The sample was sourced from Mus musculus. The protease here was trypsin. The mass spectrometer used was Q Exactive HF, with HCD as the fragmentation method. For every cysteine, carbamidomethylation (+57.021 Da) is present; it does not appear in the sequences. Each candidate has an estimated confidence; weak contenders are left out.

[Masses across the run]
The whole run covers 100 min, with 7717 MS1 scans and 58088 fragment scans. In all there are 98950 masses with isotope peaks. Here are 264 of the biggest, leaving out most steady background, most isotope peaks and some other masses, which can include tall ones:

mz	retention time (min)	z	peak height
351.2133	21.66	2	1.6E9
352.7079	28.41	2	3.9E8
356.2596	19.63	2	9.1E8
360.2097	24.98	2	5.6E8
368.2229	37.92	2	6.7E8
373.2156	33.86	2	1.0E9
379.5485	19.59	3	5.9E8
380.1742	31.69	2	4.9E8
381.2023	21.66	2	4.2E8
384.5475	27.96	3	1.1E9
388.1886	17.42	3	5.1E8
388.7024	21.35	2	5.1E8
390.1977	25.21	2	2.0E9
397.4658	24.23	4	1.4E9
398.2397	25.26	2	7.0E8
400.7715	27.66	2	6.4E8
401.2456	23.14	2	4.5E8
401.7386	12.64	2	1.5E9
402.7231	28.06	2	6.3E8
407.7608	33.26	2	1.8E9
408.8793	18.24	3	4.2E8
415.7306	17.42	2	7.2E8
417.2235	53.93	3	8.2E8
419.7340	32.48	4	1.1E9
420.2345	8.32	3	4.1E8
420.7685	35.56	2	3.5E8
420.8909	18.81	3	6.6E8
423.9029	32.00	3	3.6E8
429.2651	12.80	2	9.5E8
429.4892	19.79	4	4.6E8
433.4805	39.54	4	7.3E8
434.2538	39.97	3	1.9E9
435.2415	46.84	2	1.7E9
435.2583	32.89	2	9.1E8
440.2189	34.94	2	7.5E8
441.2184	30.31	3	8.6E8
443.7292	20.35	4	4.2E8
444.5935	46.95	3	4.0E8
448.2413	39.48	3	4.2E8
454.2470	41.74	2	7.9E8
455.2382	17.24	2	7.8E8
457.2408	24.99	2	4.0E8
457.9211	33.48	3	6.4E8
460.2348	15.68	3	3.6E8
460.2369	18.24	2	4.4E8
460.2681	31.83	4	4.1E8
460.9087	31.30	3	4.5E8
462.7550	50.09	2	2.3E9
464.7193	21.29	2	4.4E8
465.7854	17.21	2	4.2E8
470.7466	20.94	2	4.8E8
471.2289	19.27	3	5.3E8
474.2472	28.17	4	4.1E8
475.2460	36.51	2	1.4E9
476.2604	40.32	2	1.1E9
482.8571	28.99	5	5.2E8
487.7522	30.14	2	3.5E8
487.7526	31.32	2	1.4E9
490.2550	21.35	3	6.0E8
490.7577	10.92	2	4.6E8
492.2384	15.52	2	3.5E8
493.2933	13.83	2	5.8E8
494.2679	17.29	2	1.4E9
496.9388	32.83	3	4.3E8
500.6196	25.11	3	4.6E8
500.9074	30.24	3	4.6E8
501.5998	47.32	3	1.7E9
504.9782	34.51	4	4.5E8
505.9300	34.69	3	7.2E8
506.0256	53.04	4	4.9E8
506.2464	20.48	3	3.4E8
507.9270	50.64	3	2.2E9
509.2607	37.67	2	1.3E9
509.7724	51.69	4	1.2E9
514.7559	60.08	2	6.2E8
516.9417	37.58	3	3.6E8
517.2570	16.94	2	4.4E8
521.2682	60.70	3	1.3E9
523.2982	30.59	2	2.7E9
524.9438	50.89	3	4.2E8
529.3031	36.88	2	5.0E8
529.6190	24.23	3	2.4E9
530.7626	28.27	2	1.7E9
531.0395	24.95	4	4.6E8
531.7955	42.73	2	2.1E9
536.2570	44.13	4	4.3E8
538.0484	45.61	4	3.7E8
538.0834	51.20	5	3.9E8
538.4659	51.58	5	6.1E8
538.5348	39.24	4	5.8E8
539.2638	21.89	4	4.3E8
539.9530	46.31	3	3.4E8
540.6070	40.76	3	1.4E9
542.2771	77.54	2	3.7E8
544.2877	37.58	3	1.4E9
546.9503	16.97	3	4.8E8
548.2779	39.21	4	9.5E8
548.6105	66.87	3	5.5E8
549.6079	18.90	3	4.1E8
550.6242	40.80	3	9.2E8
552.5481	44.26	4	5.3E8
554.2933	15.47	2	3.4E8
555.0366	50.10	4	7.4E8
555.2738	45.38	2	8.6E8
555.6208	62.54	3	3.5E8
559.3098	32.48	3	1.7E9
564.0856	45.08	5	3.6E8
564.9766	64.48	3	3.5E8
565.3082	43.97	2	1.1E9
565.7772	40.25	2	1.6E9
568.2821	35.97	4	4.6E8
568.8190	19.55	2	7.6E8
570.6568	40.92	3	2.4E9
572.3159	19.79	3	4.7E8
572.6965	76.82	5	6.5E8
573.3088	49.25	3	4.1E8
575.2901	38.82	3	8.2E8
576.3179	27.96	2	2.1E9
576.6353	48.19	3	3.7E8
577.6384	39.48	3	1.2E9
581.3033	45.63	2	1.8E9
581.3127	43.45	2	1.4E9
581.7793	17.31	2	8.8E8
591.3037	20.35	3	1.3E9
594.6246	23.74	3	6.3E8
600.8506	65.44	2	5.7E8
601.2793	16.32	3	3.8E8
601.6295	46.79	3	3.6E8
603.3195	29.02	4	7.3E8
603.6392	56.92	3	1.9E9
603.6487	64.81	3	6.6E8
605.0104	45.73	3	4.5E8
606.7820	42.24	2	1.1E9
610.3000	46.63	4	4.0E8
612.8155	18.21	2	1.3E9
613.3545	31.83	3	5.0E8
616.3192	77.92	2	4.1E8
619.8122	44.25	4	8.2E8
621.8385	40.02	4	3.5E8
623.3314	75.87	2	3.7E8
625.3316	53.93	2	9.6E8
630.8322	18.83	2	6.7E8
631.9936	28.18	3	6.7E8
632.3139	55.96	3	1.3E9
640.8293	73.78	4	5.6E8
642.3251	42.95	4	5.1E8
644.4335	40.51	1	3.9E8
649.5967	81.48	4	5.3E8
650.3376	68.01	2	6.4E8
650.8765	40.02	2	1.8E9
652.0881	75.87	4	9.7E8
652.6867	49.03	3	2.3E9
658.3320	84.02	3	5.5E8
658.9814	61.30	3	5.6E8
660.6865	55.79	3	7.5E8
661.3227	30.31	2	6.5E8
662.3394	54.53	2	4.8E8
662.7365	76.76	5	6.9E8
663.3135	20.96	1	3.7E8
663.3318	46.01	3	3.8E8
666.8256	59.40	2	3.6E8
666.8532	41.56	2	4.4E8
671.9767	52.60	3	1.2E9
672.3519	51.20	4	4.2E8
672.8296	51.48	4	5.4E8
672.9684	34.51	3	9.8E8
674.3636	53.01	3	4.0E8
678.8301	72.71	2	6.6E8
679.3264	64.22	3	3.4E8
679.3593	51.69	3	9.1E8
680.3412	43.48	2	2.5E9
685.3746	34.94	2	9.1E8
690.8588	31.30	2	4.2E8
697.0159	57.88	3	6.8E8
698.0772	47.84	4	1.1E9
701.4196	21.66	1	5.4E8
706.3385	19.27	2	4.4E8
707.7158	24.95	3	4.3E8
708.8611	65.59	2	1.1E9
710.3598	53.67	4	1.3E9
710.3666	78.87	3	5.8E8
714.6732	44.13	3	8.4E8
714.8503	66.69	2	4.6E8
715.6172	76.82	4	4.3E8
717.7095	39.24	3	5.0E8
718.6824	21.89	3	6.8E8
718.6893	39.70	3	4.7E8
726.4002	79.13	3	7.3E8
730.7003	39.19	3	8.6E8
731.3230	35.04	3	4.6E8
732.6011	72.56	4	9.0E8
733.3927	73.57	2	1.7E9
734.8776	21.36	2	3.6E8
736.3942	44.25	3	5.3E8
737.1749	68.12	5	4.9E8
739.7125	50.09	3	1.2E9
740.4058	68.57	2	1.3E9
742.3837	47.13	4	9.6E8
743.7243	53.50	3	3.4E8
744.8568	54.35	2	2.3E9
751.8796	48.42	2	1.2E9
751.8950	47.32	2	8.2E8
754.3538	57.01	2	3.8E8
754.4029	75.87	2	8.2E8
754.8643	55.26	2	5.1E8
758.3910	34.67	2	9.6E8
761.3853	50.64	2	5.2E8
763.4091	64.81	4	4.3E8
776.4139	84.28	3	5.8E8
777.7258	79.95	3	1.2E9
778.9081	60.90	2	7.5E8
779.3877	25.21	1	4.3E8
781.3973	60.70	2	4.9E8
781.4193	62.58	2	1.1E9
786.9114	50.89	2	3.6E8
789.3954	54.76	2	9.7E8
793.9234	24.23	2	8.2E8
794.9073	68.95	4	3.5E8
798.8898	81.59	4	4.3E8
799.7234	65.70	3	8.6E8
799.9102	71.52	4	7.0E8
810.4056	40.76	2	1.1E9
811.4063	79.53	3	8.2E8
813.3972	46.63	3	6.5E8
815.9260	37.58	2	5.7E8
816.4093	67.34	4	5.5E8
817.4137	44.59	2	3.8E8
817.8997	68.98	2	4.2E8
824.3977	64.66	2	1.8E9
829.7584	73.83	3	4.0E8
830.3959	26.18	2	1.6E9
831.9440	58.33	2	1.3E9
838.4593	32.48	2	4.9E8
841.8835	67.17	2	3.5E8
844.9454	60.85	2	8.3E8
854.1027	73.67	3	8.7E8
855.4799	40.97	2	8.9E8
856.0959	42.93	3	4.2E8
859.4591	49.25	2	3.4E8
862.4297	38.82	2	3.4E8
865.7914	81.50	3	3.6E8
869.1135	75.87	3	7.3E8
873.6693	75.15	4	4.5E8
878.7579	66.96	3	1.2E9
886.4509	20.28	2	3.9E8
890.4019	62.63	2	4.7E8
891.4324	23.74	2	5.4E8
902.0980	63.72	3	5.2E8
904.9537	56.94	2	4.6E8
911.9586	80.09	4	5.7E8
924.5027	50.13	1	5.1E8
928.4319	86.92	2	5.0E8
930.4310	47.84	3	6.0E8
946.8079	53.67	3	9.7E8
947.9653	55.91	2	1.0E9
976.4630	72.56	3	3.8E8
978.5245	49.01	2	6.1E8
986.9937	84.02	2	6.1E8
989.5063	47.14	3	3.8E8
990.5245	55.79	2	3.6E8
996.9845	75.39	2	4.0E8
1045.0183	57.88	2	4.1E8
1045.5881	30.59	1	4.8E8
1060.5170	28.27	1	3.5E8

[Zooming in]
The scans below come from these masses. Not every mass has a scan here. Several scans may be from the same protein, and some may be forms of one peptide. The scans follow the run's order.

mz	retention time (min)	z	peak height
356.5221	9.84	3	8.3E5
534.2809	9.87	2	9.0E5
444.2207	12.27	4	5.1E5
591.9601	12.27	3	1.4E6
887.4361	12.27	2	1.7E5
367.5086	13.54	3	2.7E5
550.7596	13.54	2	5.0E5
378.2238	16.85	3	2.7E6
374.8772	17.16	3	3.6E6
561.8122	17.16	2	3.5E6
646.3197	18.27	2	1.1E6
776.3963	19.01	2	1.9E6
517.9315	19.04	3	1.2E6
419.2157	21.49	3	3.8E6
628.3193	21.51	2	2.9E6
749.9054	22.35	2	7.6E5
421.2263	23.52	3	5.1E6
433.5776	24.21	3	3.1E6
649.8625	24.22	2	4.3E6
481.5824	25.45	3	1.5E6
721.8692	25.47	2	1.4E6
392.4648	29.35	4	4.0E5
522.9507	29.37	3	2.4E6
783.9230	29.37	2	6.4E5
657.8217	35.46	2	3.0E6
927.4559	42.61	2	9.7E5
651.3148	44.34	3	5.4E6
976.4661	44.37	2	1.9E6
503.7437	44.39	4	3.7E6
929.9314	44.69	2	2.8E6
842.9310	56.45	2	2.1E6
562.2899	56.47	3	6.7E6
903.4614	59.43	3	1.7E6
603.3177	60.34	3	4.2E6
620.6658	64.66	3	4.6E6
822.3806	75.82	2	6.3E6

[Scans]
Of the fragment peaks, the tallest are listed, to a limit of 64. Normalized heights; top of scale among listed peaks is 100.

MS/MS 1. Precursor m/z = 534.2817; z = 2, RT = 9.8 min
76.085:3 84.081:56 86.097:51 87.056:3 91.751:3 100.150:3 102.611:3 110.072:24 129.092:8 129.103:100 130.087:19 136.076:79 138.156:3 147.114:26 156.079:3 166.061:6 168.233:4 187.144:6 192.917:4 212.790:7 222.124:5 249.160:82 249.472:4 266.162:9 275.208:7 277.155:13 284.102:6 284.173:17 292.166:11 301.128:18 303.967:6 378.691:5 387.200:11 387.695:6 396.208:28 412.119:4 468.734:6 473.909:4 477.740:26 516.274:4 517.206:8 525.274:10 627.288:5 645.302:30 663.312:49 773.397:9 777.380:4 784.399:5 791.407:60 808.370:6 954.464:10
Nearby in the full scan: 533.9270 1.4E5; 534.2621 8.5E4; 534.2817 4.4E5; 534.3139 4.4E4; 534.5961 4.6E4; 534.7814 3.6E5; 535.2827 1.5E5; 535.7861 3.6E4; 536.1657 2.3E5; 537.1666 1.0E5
Explained peaks: 147.11 is y1 | 284.17 is y2 | 663.31 is y5 | 791.41 is y6 | 396.21 is y6^2+ | 954.46 is y7 | 477.74 is y7^2+ | 277.16 is b2 | 129.10 is y1-H2O | 130.09 is y1-NH3 | 266.16 is y2-H2O | 645.30 is y5-H2O | 773.40 is y6-H2O | 387.20 is y6-H2O^2+ | 387.70 is y6-NH3^2+ | 468.73 is y7-H2O^2+ | 249.16 is a2 | 525.27 is precursor-H2O^2+ | 292.17 is int YK | 301.13 is int YH | 517.21 is int ESYH | 84.08 is Imm-K-NH3 | 86.10 is Imm-L/I | 110.07 is Imm-H | 136.08 is Imm-Y
Proposed peptide: LYKESYHK (0.99)

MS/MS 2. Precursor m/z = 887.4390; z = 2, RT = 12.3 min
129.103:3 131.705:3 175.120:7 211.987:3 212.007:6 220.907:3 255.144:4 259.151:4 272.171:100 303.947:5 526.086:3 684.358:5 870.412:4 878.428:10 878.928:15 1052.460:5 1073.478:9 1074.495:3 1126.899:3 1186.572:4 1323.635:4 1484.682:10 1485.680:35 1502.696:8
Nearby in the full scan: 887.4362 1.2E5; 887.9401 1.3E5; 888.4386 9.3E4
Explained peaks: 175.12 is y1 | 272.17 is y2 | 1073.48 is y10 | 1186.57 is y11 | 1323.64 is y12 | 1502.70 is b14 | 255.14 is y2-NH3 | 684.36 is b6-NH3 | 1484.68 is b14-H2O | 1485.68 is b14-NH3 | 878.43 is precursor-H2O^2+ | 878.93 is precursor-NH3^2+
Proposed peptide: QKGHHIGAQSVEDDPR (0.90)

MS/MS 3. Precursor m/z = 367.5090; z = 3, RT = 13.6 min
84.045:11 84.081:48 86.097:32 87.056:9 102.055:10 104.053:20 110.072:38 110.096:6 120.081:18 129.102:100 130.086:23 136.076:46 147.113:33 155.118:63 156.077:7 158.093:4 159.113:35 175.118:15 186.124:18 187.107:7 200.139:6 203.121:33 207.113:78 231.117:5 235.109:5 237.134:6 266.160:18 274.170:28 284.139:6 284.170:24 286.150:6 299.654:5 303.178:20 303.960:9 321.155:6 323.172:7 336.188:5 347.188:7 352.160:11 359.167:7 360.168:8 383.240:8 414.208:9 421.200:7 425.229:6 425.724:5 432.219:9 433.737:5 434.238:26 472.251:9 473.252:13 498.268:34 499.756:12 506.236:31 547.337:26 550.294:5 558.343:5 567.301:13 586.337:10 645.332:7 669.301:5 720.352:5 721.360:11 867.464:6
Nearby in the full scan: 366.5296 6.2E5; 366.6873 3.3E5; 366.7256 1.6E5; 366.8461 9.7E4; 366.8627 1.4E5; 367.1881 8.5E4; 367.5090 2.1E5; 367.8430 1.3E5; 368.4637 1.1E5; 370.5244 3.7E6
Explained peaks: 175.12 is y1 | 303.18 is y2 | 432.22 is y3 | 506.24 is b4 | 669.30 is b5 | 158.09 is y1-NH3 | 286.15 is y2-NH3 | 414.21 is y3-H2O | 84.05 is Imm-E-H2O | 102.06 is Imm-E | 136.08 is Imm-Y
Proposed peptide: YRADYEQR (0.90)

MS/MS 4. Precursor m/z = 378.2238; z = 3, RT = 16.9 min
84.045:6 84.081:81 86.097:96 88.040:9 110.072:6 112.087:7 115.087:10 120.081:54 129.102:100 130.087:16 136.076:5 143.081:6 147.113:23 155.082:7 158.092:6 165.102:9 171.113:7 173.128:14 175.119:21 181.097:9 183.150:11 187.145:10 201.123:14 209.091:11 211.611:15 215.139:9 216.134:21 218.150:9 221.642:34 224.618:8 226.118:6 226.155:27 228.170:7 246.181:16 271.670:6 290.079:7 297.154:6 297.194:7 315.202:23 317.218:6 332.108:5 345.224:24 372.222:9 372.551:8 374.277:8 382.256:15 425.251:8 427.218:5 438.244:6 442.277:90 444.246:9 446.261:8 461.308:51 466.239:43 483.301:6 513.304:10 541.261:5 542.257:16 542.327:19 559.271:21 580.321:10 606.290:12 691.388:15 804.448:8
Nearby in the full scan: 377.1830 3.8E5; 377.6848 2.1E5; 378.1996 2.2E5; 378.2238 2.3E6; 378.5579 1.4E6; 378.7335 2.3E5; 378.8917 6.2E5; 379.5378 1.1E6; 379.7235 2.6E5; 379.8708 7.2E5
Explained peaks: 147.11 is y1 | 246.18 is y2 | 374.28 is y3 | 461.31 is y4 | 804.45 is y7 | 228.17 is b2 | 444.25 is b4 | 559.27 is b5 | 129.10 is y1-H2O | 130.09 is y1-NH3 | 427.22 is b4-NH3 | 541.26 is b5-H2O | 372.22 is precursor-H2O^3+ | 372.55 is precursor-NH3^3+ | 297.19 is int SKV-H2O | 315.20 is int SKV | 332.11 is int TDD | 84.08 is Imm-K-NH3 | 86.10 is Imm-L/I | 88.04 is Imm-D
Proposed peptide: KVTDDISKVK (0.99)

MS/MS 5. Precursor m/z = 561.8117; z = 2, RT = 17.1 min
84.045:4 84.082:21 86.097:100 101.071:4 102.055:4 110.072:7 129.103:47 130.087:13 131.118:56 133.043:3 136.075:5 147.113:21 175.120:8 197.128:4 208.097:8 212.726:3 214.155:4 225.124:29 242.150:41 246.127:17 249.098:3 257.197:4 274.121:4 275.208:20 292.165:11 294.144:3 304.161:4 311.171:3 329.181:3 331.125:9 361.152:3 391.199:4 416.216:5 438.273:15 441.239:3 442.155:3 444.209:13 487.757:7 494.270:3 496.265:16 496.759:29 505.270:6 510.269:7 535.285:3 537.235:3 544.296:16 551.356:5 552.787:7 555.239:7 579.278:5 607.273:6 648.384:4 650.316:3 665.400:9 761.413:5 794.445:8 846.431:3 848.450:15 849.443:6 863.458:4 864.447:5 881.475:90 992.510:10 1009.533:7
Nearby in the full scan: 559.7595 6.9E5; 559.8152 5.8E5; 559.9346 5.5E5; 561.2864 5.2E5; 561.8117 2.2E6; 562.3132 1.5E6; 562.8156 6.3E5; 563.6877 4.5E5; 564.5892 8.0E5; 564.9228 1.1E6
Explained peaks: 147.11 is y1 | 275.21 is y2 | 438.27 is y3 | 551.36 is y4 | 665.40 is y5 | 794.45 is y6 | 881.48 is y7 | 441.24 is y7^2+ | 1009.53 is y8 | 505.27 is y8^2+ | 242.15 is b2 | 329.18 is b3 | 129.10 is y1-H2O | 130.09 is y1-NH3 | 257.20 is y2-H2O | 863.46 is y7-H2O | 864.45 is y7-NH3 | 992.51 is y8-NH3 | 496.27 is y8-H2O^2+ | 496.76 is y8-NH3^2+ | 225.12 is b2-NH3 | 311.17 is b3-H2O | 555.24 is b5-NH3 | 214.16 is a2 | 292.17 is int YK | 331.13 is int SEN | 391.20 is int NLY | 444.21 is int SENL | 84.05 is Imm-E-H2O | 84.08 is Imm-K-NH3 | 86.10 is Imm-L/I | 101.07 is Imm-Q | 102.06 is Imm-E | 136.08 is Imm-Y
Proposed peptide: LQSENLYKK (0.99)

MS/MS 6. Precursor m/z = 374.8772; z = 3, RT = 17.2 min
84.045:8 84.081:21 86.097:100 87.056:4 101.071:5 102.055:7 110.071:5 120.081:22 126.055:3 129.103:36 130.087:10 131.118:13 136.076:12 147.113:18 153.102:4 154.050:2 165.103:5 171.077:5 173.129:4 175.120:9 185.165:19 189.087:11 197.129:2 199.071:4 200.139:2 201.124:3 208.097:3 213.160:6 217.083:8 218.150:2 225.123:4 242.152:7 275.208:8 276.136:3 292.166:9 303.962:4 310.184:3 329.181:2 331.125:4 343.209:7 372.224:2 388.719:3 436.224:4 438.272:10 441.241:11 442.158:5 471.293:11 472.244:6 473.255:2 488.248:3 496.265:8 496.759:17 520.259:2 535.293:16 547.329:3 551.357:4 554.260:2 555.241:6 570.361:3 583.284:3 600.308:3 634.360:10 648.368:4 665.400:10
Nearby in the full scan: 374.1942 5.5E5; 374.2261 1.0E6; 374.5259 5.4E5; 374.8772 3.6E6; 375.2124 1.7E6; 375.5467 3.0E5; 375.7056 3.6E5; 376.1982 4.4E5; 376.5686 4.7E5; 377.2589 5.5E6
The same neutral mass as scan 5, in a different charge state and at about the same time. Recurring here: that scan's b2, b3, y1, y2, y3, y4, y5 and y7^2+.
Explained peaks: 147.11 is y1 | 275.21 is y2 | 438.27 is y3 | 551.36 is y4 | 665.40 is y5 | 441.24 is y7^2+ | 242.15 is b2 | 329.18 is b3 | 129.10 is y1-H2O | 130.09 is y1-NH3 | 648.37 is y5-NH3 | 388.72 is y6-H2O^2+ | 496.27 is y8-H2O^2+ | 496.76 is y8-NH3^2+ | 225.12 is b2-NH3 | 554.26 is b5-H2O | 555.24 is b5-NH3 | 189.09 is int SE-CO | 199.07 is int SE-H2O | 217.08 is int SE | 292.17 is int YK | 331.13 is int SEN | 84.05 is Imm-E-H2O | 84.08 is Imm-K-NH3 | 86.10 is Imm-L/I | 87.06 is Imm-N | 101.07 is Imm-Q | 102.06 is Imm-E | 136.08 is Imm-Y
Proposed peptide: LQSENLYKK (0.99)

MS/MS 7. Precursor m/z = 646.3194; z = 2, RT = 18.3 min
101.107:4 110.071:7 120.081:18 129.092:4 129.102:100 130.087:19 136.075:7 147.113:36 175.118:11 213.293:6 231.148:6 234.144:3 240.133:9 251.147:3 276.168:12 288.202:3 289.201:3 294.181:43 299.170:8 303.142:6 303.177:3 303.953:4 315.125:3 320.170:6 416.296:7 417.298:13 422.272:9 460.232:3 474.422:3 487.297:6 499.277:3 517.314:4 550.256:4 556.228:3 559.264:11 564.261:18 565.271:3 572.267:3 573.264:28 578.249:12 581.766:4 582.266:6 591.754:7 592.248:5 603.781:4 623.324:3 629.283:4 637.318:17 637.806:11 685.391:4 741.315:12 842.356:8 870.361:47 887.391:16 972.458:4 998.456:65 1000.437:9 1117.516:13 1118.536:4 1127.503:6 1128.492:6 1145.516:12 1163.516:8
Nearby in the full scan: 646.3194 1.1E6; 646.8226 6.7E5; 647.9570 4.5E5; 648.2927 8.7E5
Explained peaks: 147.11 is y1 | 294.18 is y2 | 422.27 is y3 | 276.17 is y4^2+ | 972.46 is y7 | 320.17 is b2 | 578.25 is b4 | 741.32 is b5 | 870.36 is b6 | 998.46 is b7 | 1145.52 is b8 | 573.26 is b8^2+ | 129.10 is y1-H2O | 130.09 is y1-NH3 | 303.14 is b2-NH3 | 1127.50 is b8-H2O | 1128.49 is b8-NH3 | 564.26 is b8-H2O^2+ | 550.26 is a4 | 637.32 is precursor-H2O^2+ | 637.81 is precursor-NH3^2+ | 101.11 is Imm-K | 120.08 is Imm-F | 136.08 is Imm-Y
Proposed peptide: YREEYEKFK (0.99)

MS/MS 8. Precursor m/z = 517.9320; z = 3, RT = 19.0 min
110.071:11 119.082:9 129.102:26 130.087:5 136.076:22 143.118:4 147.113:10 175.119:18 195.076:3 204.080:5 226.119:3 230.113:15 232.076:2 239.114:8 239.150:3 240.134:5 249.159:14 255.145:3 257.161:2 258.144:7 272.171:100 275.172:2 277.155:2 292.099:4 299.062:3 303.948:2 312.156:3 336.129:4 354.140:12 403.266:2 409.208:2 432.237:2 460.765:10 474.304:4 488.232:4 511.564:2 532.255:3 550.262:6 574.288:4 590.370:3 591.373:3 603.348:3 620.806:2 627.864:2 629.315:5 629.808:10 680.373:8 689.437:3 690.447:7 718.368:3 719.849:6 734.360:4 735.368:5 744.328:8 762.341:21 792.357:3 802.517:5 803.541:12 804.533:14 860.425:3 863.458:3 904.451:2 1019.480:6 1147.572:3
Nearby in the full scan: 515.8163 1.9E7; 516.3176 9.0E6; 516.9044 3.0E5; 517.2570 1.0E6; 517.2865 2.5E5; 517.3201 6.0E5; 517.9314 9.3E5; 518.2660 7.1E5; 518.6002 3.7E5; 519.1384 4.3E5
Explained peaks: 147.11 is y1 | 275.17 is y2 | 403.27 is y3 | 474.30 is y4 | 603.35 is y5 | 718.37 is y6 | 904.45 is y7 | 1019.48 is y8 | 1147.57 is y9 | 574.29 is y9^2+ | 719.85 is y11^2+ | 277.16 is b2 | 129.10 is y1-H2O | 130.09 is y1-NH3 | 257.16 is y2-H2O | 258.14 is y2-NH3 | 629.32 is y10-H2O^2+ | 629.81 is y10-NH3^2+ | 249.16 is a2 | 136.08 is Imm-Y
Proposed peptide: LYQKDWDEAKQK (0.99)
Probably mixed in: HTDPVPDPR [z=2] - 175.12 is y1 | 239.11 is b2 | 272.17 is y2 | 354.14 is b3 | 550.26 is b5 | 680.37 is y6 | 762.34 is b7

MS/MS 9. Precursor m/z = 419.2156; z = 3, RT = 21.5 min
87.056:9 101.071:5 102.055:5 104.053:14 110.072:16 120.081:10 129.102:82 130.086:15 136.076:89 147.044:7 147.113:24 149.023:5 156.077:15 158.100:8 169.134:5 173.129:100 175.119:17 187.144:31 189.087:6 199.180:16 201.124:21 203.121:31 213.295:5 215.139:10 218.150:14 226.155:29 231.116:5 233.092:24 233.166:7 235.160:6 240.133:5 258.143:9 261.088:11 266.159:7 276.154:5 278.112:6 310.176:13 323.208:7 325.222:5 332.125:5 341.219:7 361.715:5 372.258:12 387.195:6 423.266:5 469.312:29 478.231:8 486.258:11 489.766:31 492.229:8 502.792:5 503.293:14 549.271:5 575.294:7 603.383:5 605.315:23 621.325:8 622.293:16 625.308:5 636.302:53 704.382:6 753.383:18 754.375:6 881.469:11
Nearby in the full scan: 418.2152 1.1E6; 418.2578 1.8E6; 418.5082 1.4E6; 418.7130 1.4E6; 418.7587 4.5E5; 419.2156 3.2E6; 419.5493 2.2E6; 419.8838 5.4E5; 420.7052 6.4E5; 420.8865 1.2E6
Explained peaks: 147.11 is y1 | 310.18 is y2 | 423.27 is y3 | 753.38 is y6 | 881.47 is y7 | 489.77 is y8^2+ | 278.11 is b2 | 129.10 is y1-H2O | 130.09 is y1-NH3 | 621.33 is y5-NH3 | 261.09 is b2-NH3 | 87.06 is Imm-N | 101.07 is Imm-Q | 136.08 is Imm-Y
Proposed peptide: YNPKDSQLYK (0.99)

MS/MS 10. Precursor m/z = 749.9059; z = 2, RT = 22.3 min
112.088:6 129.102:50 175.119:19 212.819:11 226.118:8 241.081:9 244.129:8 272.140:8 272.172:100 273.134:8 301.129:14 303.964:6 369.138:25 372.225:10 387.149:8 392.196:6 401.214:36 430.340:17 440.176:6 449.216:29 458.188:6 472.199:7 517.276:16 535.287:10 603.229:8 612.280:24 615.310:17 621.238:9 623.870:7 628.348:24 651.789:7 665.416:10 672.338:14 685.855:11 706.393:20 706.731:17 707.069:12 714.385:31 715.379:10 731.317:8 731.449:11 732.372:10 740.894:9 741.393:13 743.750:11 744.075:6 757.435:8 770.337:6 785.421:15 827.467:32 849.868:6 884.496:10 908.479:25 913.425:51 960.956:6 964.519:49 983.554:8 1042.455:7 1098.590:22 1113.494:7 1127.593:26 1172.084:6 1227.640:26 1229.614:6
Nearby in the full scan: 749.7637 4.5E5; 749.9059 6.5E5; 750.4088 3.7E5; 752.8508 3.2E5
Explained peaks: 175.12 is y1 | 272.17 is y2 | 401.21 is y3 | 615.31 is y5 | 714.39 is y6 | 827.47 is y7 | 964.52 is y8 | 1127.59 is y9 | 628.35 is y10^2+ | 685.86 is y11^2+ | 244.13 is b2 | 372.23 is b3 | 535.29 is b4 | 672.34 is b5 | 785.42 is b6 | 884.50 is b7 | 983.55 is b8 | 1098.59 is b9 | 1227.64 is b10 | 226.12 is b2-H2O | 517.28 is b4-H2O | 757.44 is a6 | 740.89 is precursor-H2O^2+ | 741.39 is precursor-NH3^2+ | 273.13 is int YH-CO | 301.13 is int YH | 112.09 is Imm-R-NH3
Proposed peptide: KDKYHLVVDEPR (0.99)

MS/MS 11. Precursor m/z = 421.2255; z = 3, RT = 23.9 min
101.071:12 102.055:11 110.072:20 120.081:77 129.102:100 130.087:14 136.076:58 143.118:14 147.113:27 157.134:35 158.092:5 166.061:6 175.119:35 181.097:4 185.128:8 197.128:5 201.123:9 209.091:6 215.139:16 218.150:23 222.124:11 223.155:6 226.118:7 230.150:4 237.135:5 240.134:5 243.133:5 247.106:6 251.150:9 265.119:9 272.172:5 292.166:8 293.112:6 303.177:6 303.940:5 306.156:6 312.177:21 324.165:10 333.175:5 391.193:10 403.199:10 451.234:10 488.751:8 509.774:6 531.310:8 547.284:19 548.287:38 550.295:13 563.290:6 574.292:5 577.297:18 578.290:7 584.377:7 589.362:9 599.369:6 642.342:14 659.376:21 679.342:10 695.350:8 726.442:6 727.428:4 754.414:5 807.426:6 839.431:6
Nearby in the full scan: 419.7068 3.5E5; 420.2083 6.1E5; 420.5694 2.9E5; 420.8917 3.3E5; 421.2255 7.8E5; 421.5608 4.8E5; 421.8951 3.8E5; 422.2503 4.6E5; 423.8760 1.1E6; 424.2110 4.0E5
Explained peaks: 175.12 is y1 | 451.23 is y3 | 226.12 is y3^2+ | 550.30 is y4 | 679.34 is y5 | 807.43 is y6 | 292.17 is b2 | 158.09 is y1-NH3 | 695.35 is b5-NH3 | 102.06 is Imm-E | 120.08 is Imm-F | 136.08 is Imm-Y
Proposed peptide: YKYKEVFER (0.90); else IEAQNKPFDAK as its M+1 isotope (0.05)

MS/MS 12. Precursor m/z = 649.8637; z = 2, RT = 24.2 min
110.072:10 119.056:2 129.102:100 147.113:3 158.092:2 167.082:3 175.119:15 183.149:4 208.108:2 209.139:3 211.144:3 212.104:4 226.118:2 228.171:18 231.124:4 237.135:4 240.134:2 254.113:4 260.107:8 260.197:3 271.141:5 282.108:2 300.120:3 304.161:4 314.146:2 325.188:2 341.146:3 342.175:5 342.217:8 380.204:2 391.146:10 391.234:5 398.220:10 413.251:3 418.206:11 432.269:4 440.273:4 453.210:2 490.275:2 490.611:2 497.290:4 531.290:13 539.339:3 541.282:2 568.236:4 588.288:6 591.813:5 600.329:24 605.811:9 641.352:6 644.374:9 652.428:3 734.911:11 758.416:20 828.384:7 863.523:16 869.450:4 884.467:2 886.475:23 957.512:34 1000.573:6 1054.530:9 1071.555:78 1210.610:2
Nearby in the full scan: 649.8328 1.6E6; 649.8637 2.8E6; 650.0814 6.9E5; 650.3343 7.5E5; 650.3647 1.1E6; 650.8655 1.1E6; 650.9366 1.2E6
Explained peaks: 175.12 is y1 | 304.16 is y2 | 418.21 is y3 | 531.29 is y4 | 644.37 is y5 | 758.42 is y6 | 886.48 is y7 | 957.51 is y8 | 1071.56 is y9 | 600.33 is y10^2+ | 228.17 is b2 | 342.22 is b3 | 413.25 is b4 | 158.09 is y1-NH3 | 869.45 is y7-NH3 | 1054.53 is y9-NH3 | 591.81 is y10-NH3^2+ | 211.14 is b2-NH3 | 325.19 is b3-NH3 | 641.35 is precursor-NH3^2+ | 314.15 is int NAQ
Proposed peptide: VKNAQNLLNER (0.99)

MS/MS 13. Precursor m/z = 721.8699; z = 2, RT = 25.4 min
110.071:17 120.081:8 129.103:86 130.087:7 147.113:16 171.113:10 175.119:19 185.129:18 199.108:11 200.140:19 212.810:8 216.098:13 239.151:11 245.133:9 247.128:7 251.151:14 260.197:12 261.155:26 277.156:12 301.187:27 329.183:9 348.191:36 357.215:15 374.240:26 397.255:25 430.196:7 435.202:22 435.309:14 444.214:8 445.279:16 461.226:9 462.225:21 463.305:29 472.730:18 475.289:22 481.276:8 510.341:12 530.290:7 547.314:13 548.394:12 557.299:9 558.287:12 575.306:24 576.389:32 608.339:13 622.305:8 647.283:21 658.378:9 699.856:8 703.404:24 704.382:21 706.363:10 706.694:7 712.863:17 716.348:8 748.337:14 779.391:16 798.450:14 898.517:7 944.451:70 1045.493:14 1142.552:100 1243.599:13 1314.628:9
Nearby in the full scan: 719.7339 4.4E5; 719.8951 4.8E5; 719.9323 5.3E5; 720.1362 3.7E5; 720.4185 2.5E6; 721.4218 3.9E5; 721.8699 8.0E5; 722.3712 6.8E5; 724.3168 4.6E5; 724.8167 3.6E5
Explained peaks: 175.12 is y1 | 435.20 is y3 | 647.28 is y5 | 748.34 is y6 | 944.45 is y8 | 472.73 is y8^2+ | 1045.49 is y9 | 1142.55 is y10 | 1243.60 is y11 | 622.31 is y11^2+ | 1314.63 is y12 | 200.14 is b2 | 301.19 is b3 | 481.28 is b5-H2O | 712.86 is precursor-H2O^2+
Proposed peptide: KATPTPVTPDMER (0.99)

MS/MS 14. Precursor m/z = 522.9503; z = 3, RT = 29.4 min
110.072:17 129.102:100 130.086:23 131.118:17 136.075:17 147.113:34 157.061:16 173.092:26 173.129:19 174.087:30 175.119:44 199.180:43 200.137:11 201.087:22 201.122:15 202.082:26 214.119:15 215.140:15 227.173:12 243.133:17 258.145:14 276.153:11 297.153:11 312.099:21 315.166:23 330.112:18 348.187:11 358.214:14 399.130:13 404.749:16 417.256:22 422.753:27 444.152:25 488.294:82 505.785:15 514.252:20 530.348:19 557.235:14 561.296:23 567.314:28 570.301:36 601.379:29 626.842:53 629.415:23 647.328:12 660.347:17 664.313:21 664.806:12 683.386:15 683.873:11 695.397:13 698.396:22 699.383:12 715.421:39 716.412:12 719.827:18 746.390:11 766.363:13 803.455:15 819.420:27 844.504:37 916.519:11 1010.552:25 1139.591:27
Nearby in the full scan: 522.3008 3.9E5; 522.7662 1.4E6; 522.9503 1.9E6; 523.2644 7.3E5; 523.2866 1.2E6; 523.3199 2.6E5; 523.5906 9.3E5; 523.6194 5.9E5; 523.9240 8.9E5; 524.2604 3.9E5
Explained peaks: 147.11 is y1 | 276.15 is y2 | 567.31 is y4 | 404.75 is y6^2+ | 1010.55 is y8 | 505.79 is y8^2+ | 1139.59 is y9 | 570.30 is y9^2+ | 626.84 is y10^2+ | 683.39 is y11^2+ | 202.08 is b2 | 315.17 is b3 | 129.10 is y1-H2O | 130.09 is y1-NH3 | 258.15 is y2-H2O | 561.30 is y9-H2O^2+ | 297.15 is b3-H2O | 174.09 is a2 | 136.08 is Imm-Y
Proposed peptide: NSLIESDLKYKEK (0.99)

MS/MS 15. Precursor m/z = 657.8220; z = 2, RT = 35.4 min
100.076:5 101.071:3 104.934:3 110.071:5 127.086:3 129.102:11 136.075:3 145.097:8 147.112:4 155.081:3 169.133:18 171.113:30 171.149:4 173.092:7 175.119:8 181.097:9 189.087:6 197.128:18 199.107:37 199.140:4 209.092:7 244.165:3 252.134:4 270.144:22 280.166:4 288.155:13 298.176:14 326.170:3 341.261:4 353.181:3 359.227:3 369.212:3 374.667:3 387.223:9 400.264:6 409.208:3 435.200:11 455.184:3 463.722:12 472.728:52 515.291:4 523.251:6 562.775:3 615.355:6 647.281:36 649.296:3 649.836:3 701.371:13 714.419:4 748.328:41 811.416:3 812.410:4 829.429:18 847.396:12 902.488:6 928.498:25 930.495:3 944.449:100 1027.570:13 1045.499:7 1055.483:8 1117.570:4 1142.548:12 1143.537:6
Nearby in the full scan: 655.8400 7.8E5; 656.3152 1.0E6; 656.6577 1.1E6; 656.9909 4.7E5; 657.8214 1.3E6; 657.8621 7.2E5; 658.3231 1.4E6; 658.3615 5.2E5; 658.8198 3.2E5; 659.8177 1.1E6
Compared with scan 13, this peptide measures about 128.10 Da lighter. Recurring here: that scan's y1, y3, y5, y6, y8, y8^2+, y9 and y10. Shifted by that mass: that scan's b3 to 173.09 (b2 here).
Explained peaks: 175.12 is y1 | 435.20 is y3 | 647.28 is y5 | 748.33 is y6 | 374.67 is y6^2+ | 847.40 is y7 | 944.45 is y8 | 472.73 is y8^2+ | 1045.50 is y9 | 523.25 is y9^2+ | 1142.55 is y10 | 173.09 is b2 | 270.14 is b3 | 463.72 is y8-H2O^2+ | 562.78 is y10-H2O^2+ | 155.08 is b2-H2O | 252.13 is b3-H2O | 353.18 is b4-H2O | 145.10 is a2 | 169.13 is int PV-CO | 171.11 is int TP-CO | 181.10 is int TP-H2O | 197.13 is int PV | 199.11 is int TP | 280.17 is int TPV-H2O | 298.18 is int TPV
Proposed peptide: ATPTPVTPDMER (0.99)
Probably mixed in: TSVVVQWDRPK [z=2] - 147.11 is y1 | 189.09 is b2 | 244.17 is y2 | 288.16 is b3 | 387.22 is b4 | 400.26 is y3 | 515.29 is y4 | 701.37 is y5 | 829.43 is y6 | 928.50 is y7 | 1027.57 is y8

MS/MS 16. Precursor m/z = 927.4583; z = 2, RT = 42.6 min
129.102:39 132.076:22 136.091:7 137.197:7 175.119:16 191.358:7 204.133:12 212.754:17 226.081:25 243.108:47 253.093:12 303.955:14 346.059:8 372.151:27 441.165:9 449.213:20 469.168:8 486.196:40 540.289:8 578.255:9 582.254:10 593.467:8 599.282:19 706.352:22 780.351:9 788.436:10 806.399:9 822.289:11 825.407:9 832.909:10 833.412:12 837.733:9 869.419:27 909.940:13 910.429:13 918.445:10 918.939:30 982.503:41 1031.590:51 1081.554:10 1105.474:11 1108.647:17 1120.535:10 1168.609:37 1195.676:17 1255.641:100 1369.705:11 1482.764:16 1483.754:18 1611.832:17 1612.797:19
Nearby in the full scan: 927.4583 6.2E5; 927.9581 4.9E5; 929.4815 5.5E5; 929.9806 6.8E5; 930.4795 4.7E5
Explained peaks: 204.13 is y2 | 449.21 is y4 | 578.26 is y5 | 706.35 is y6 | 869.42 is y7 | 982.50 is y8 | 1081.55 is y9 | 1168.61 is y10 | 1255.64 is y11 | 1482.76 is y13 | 1611.83 is y14 | 806.40 is y14^2+ | 243.11 is b2 | 372.15 is b3 | 486.20 is b4 | 599.28 is b5 | 129.10 is y1-H2O | 226.08 is b2-NH3 | 469.17 is b4-NH3 | 582.25 is b5-NH3 | 918.45 is precursor-H2O^2+ | 918.94 is precursor-NH3^2+
Proposed peptide: NQENISSVLYKENMGK (0.50); else NQENLSSVLYKENMGK (0.50)

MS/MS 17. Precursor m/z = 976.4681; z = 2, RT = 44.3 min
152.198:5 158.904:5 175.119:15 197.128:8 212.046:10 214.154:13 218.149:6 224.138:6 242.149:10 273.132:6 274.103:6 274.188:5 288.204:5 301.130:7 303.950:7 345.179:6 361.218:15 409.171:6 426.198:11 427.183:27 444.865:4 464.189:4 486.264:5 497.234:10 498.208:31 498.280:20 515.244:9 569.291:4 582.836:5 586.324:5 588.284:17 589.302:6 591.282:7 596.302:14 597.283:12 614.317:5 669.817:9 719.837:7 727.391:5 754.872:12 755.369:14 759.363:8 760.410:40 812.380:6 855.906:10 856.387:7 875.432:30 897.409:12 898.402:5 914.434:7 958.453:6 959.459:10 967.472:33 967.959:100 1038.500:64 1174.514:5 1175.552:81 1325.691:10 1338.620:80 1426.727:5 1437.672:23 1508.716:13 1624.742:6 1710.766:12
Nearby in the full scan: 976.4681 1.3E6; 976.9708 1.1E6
Explained peaks: 175.12 is y1 | 274.19 is y2 | 361.22 is y3 | 498.28 is y4 | 760.41 is y6 | 875.43 is y7 | 1038.50 is y8 | 1175.55 is y9 | 588.28 is y9^2+ | 1338.62 is y10 | 669.82 is y10^2+ | 1437.67 is y11 | 1508.72 is y12 | 754.87 is y12^2+ | 812.38 is y13^2+ | 1710.77 is y14 | 855.91 is y14^2+ | 242.15 is b2 | 515.24 is b5 | 614.32 is b6 | 914.43 is b8 | 224.14 is b2-H2O | 426.20 is b4-H2O | 427.18 is b4-NH3 | 497.23 is b5-H2O | 596.30 is b6-H2O | 597.28 is b6-NH3 | 759.36 is b7-H2O | 897.41 is b8-NH3 | 1174.51 is b10-H2O | 214.15 is a2 | 967.47 is precursor-H2O^2+ | 967.96 is precursor-NH3^2+ | 273.13 is int YH-CO | 274.10 is int SDA | 301.13 is int YH | 464.19 is int YHY | 755.37 is y12^2+ isotope
Proposed peptide: QLSDAVYHYDYVHSVR (0.99)

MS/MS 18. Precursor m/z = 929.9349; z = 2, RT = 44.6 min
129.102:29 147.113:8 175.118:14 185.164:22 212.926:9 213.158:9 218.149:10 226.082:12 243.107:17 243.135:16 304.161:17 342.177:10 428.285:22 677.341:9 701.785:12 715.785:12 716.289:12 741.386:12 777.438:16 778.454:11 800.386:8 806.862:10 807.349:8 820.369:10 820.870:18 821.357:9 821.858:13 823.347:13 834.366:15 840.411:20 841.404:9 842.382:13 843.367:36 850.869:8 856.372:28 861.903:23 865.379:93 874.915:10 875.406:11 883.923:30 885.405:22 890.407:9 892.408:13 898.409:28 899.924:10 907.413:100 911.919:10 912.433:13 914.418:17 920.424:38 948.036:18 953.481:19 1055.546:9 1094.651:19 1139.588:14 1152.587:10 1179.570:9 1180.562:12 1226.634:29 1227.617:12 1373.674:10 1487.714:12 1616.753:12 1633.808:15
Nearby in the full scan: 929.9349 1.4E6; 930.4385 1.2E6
Explained peaks: 175.12 is y1 | 677.34 is y5 | 840.41 is y6 | 953.48 is y7 | 1139.59 is y9 | 1226.63 is y10 | 1373.67 is y11 | 1487.71 is y12 | 1616.75 is y13 | 243.11 is b2 | 800.39 is y13-NH3^2+ | 226.08 is b2-NH3 | 834.37 is b14-NH3^2+
Proposed peptide: NQENFSSVLYKENMR (0.90)

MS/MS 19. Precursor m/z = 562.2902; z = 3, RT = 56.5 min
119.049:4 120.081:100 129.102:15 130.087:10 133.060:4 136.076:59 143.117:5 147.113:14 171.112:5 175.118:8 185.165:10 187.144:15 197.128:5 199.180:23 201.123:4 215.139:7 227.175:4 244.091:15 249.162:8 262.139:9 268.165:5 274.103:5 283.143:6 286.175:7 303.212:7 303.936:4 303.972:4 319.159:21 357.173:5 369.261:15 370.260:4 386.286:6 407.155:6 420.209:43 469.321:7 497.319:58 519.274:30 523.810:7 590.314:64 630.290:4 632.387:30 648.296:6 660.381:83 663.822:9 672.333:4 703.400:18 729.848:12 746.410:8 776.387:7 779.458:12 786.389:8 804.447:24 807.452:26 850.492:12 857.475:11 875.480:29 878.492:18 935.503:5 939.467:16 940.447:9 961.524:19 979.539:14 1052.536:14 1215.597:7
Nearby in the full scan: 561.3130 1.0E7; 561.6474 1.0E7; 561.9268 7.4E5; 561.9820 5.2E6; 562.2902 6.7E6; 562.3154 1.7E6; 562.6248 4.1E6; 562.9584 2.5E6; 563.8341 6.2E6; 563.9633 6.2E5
Explained peaks: 147.11 is y1 | 648.30 is y5 | 776.39 is y6 | 939.47 is y7 | 1052.54 is y8 | 1215.60 is y9 | 672.33 is y10^2+ | 729.85 is y11^2+ | 786.39 is y12^2+ | 227.18 is b2 | 746.41 is b6 | 129.10 is y1-H2O | 130.09 is y1-NH3 | 630.29 is y5-H2O | 663.82 is y10-NH3^2+ | 199.18 is a2 | 136.08 is Imm-Y
Proposed peptide: ILDQYLYKEGWEK (0.99)

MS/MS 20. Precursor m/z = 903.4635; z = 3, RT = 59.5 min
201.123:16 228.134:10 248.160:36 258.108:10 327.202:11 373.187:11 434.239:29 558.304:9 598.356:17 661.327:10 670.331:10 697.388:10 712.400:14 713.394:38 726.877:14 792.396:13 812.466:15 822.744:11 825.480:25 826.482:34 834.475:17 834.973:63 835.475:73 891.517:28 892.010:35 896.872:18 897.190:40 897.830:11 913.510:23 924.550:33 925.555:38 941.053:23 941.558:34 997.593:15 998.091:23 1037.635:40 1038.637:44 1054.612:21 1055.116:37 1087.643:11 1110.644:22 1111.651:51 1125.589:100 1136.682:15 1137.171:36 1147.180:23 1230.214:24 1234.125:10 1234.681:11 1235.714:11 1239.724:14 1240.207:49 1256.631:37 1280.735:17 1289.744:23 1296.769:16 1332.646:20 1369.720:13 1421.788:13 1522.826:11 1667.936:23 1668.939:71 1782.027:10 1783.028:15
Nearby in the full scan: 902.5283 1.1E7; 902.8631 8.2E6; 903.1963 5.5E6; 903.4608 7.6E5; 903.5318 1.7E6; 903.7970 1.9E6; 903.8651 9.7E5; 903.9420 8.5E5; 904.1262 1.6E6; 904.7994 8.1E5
Explained peaks: 812.47 is y7 | 913.51 is y8 | 1125.59 is y10 | 1256.63 is y11 | 1369.72 is y12 | 670.33 is b11^2+ | 726.88 is b12^2+ | 792.40 is b13^2+ | 661.33 is b11-H2O^2+ | 201.12 is a2
Proposed peptide: EVWDKDKTSIHIMPDTPEINLAR (0.60)
Probably mixed in: KVGEALNLVIPFQGKPRPQVVWTK [z=3] - 248.16 is y2 | 434.24 is y3 | 598.36 is b6 | 712.40 is b7 | 825.48 is b8 | 924.55 is b9 | 1037.64 is b10 | 1110.64 is y9 | 1667.94 is y14

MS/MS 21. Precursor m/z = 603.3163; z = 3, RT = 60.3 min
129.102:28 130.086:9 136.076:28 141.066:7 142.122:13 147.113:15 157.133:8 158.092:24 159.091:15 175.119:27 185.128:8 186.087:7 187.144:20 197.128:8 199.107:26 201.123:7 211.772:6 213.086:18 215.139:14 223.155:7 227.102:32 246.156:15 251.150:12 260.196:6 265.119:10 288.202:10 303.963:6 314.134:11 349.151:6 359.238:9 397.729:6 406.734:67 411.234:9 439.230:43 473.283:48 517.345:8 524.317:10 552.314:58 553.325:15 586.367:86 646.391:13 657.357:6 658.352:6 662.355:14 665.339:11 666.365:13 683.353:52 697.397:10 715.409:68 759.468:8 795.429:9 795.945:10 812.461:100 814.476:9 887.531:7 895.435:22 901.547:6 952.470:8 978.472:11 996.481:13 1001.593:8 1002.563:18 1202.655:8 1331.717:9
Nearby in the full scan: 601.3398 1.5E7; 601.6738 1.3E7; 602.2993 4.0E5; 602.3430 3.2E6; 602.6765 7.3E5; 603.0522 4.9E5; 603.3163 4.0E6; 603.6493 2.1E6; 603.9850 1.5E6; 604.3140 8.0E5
Explained peaks: 175.12 is y1 | 246.16 is y2 | 359.24 is y3 | 473.28 is y4 | 586.37 is y5 | 715.41 is y6 | 812.46 is y7 | 406.73 is y7^2+ | 439.23 is b4 | 552.31 is b5 | 683.35 is b6 | 895.44 is b8 | 996.48 is b9 | 158.09 is y1-NH3 | 697.40 is y6-H2O | 795.43 is y7-NH3 | 397.73 is y7-H2O^2+ | 665.34 is b6-H2O | 978.47 is b9-H2O | 411.23 is a4 | 524.32 is a5 | 157.13 is int LA-CO | 185.13 is int LA | 199.11 is int TP | 201.12 is int SI | 213.09 is int PD | 223.16 is int IH-CO | 227.10 is int PE | 251.15 is int IH | 314.13 is int PDT
Proposed peptide: TSIHIMPDTPEINLAR (0.98)
Probably mixed in: NAYEESLDQLETLKR [z=3] - 186.09 is b2 | 349.15 is b3 | 517.35 is y4 | 646.39 is y5 | 759.47 is y6 | 887.53 is y7 | 1002.56 is y8 | 1331.72 is y11

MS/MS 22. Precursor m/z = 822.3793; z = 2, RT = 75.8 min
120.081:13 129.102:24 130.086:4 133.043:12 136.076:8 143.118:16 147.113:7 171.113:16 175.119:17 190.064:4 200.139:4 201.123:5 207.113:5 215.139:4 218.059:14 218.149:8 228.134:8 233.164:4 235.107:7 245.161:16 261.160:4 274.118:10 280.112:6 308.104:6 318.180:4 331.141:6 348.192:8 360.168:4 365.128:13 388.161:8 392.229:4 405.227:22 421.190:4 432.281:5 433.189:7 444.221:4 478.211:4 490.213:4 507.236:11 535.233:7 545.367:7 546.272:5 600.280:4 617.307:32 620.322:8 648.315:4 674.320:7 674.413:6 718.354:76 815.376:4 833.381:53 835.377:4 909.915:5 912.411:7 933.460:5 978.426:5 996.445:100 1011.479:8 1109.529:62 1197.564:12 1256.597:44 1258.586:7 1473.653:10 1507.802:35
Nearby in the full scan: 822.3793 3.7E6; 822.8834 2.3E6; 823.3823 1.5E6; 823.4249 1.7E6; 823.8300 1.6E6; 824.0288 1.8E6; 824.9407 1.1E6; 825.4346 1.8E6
Explained peaks: 175.12 is y1 | 405.23 is y3 | 617.31 is y5 | 718.35 is y6 | 833.38 is y7 | 996.45 is y8 | 1109.53 is y9 | 1256.60 is y10 | 1473.65 is y12 | 171.11 is b2 | 228.13 is b3 | 388.16 is b4 | 535.23 is b5 | 648.32 is b6 | 600.28 is y5-NH3 | 815.38 is y7-H2O | 978.43 is y8-H2O | 490.21 is y8-NH3^2+ | 143.12 is a2 | 200.14 is a3 | 360.17 is a4 | 507.24 is a5 | 620.32 is a6 | 190.06 is int GC-CO | 218.06 is int GC | 233.16 is int FL-CO | 261.16 is int FL | 280.11 is int CF-CO | 308.10 is int CF | 331.14 is int LGC | 365.13 is int GCF | 421.19 is int CFL | 478.21 is int LGCF | 120.08 is Imm-F | 133.04 is Imm-C(cam) | 136.08 is Imm-Y
Proposed peptide: GLGCFLYDTPDMVR (0.99)

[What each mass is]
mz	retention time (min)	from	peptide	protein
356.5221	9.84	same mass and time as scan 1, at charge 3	LYKESYHK	Neb
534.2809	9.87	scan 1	LYKESYHK	Neb
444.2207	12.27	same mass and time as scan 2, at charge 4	QKGHHIGAQSVEDDPR	Neb
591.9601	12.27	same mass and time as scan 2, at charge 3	QKGHHIGAQSVEDDPR	Neb
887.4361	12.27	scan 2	QKGHHIGAQSVEDDPR	Neb
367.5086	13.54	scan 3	YRADYEQR	Neb
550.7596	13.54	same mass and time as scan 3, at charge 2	YRADYEQR	Neb
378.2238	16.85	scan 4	KVTDDISKVK	Neb
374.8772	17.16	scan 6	LQSENLYKK	Neb
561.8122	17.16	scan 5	LQSENLYKK	Neb
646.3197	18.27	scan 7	YREEYEKFK	Neb
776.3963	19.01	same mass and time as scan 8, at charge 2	LYQKDWDEAKQK	Neb
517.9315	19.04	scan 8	LYQKDWDEAKQK	Neb
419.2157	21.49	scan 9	YNPKDSQLYK	Neb
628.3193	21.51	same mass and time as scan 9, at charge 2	YNPKDSQLYK	Neb
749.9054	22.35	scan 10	KDKYHLVVDEPR	Neb
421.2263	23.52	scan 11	YKYKEVFER	Neb
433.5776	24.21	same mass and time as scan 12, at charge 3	VKNAQNLLNER	Neb
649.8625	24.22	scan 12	VKNAQNLLNER	Neb
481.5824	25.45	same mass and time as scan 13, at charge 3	KATPTPVTPDMER	Neb
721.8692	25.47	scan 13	KATPTPVTPDMER	Neb
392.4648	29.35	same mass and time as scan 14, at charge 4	NSLIESDLKYKEK	Neb
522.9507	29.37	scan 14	NSLIESDLKYKEK	Neb
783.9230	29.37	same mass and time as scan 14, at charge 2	NSLIESDLKYKEK	Neb
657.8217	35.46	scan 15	ATPTPVTPDMER	Neb
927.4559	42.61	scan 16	NQENISSVLYKENMGK (I or L uncertain)	Neb
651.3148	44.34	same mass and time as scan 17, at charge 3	QLSDAVYHYDYVHSVR	Neb
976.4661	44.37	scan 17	QLSDAVYHYDYVHSVR	Neb
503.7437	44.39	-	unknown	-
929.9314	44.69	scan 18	NQENFSSVLYKENMR	Neb
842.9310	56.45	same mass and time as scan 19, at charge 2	ILDQYLYKEGWEK	Neb
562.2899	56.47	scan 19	ILDQYLYKEGWEK	Neb
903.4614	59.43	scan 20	EVWDKDKTSIHIMPDTPEINLAR (uncertain)	Neb, if the peptide is right
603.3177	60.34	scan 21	TSIHIMPDTPEINLAR	Neb
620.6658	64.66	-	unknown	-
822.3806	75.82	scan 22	GLGCFLYDTPDMVR	Neb

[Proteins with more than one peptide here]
- Scans 1, 2, 3, 4, 5, 6, 7, 8, 9, 10, 11, 12, 13, 14, 15, 16, 17, 18, 19, 21 and 22: 20 peptides of Nebulin (Neb, A0A571BF58). These scans cover residues 4011-4026, 4210-4221, 4374-4384, 4671-4686, 4932-4944, 5011-5018, 5464-5472, 5632-5647, 5668-5676, 5824-5837, 6015-6024, 6093-6101, 6130-6149, 6367-6379, 6568-6577, 7121-7136 and 7214-7241 of its 7523 residues. Scan 20 may belong here too.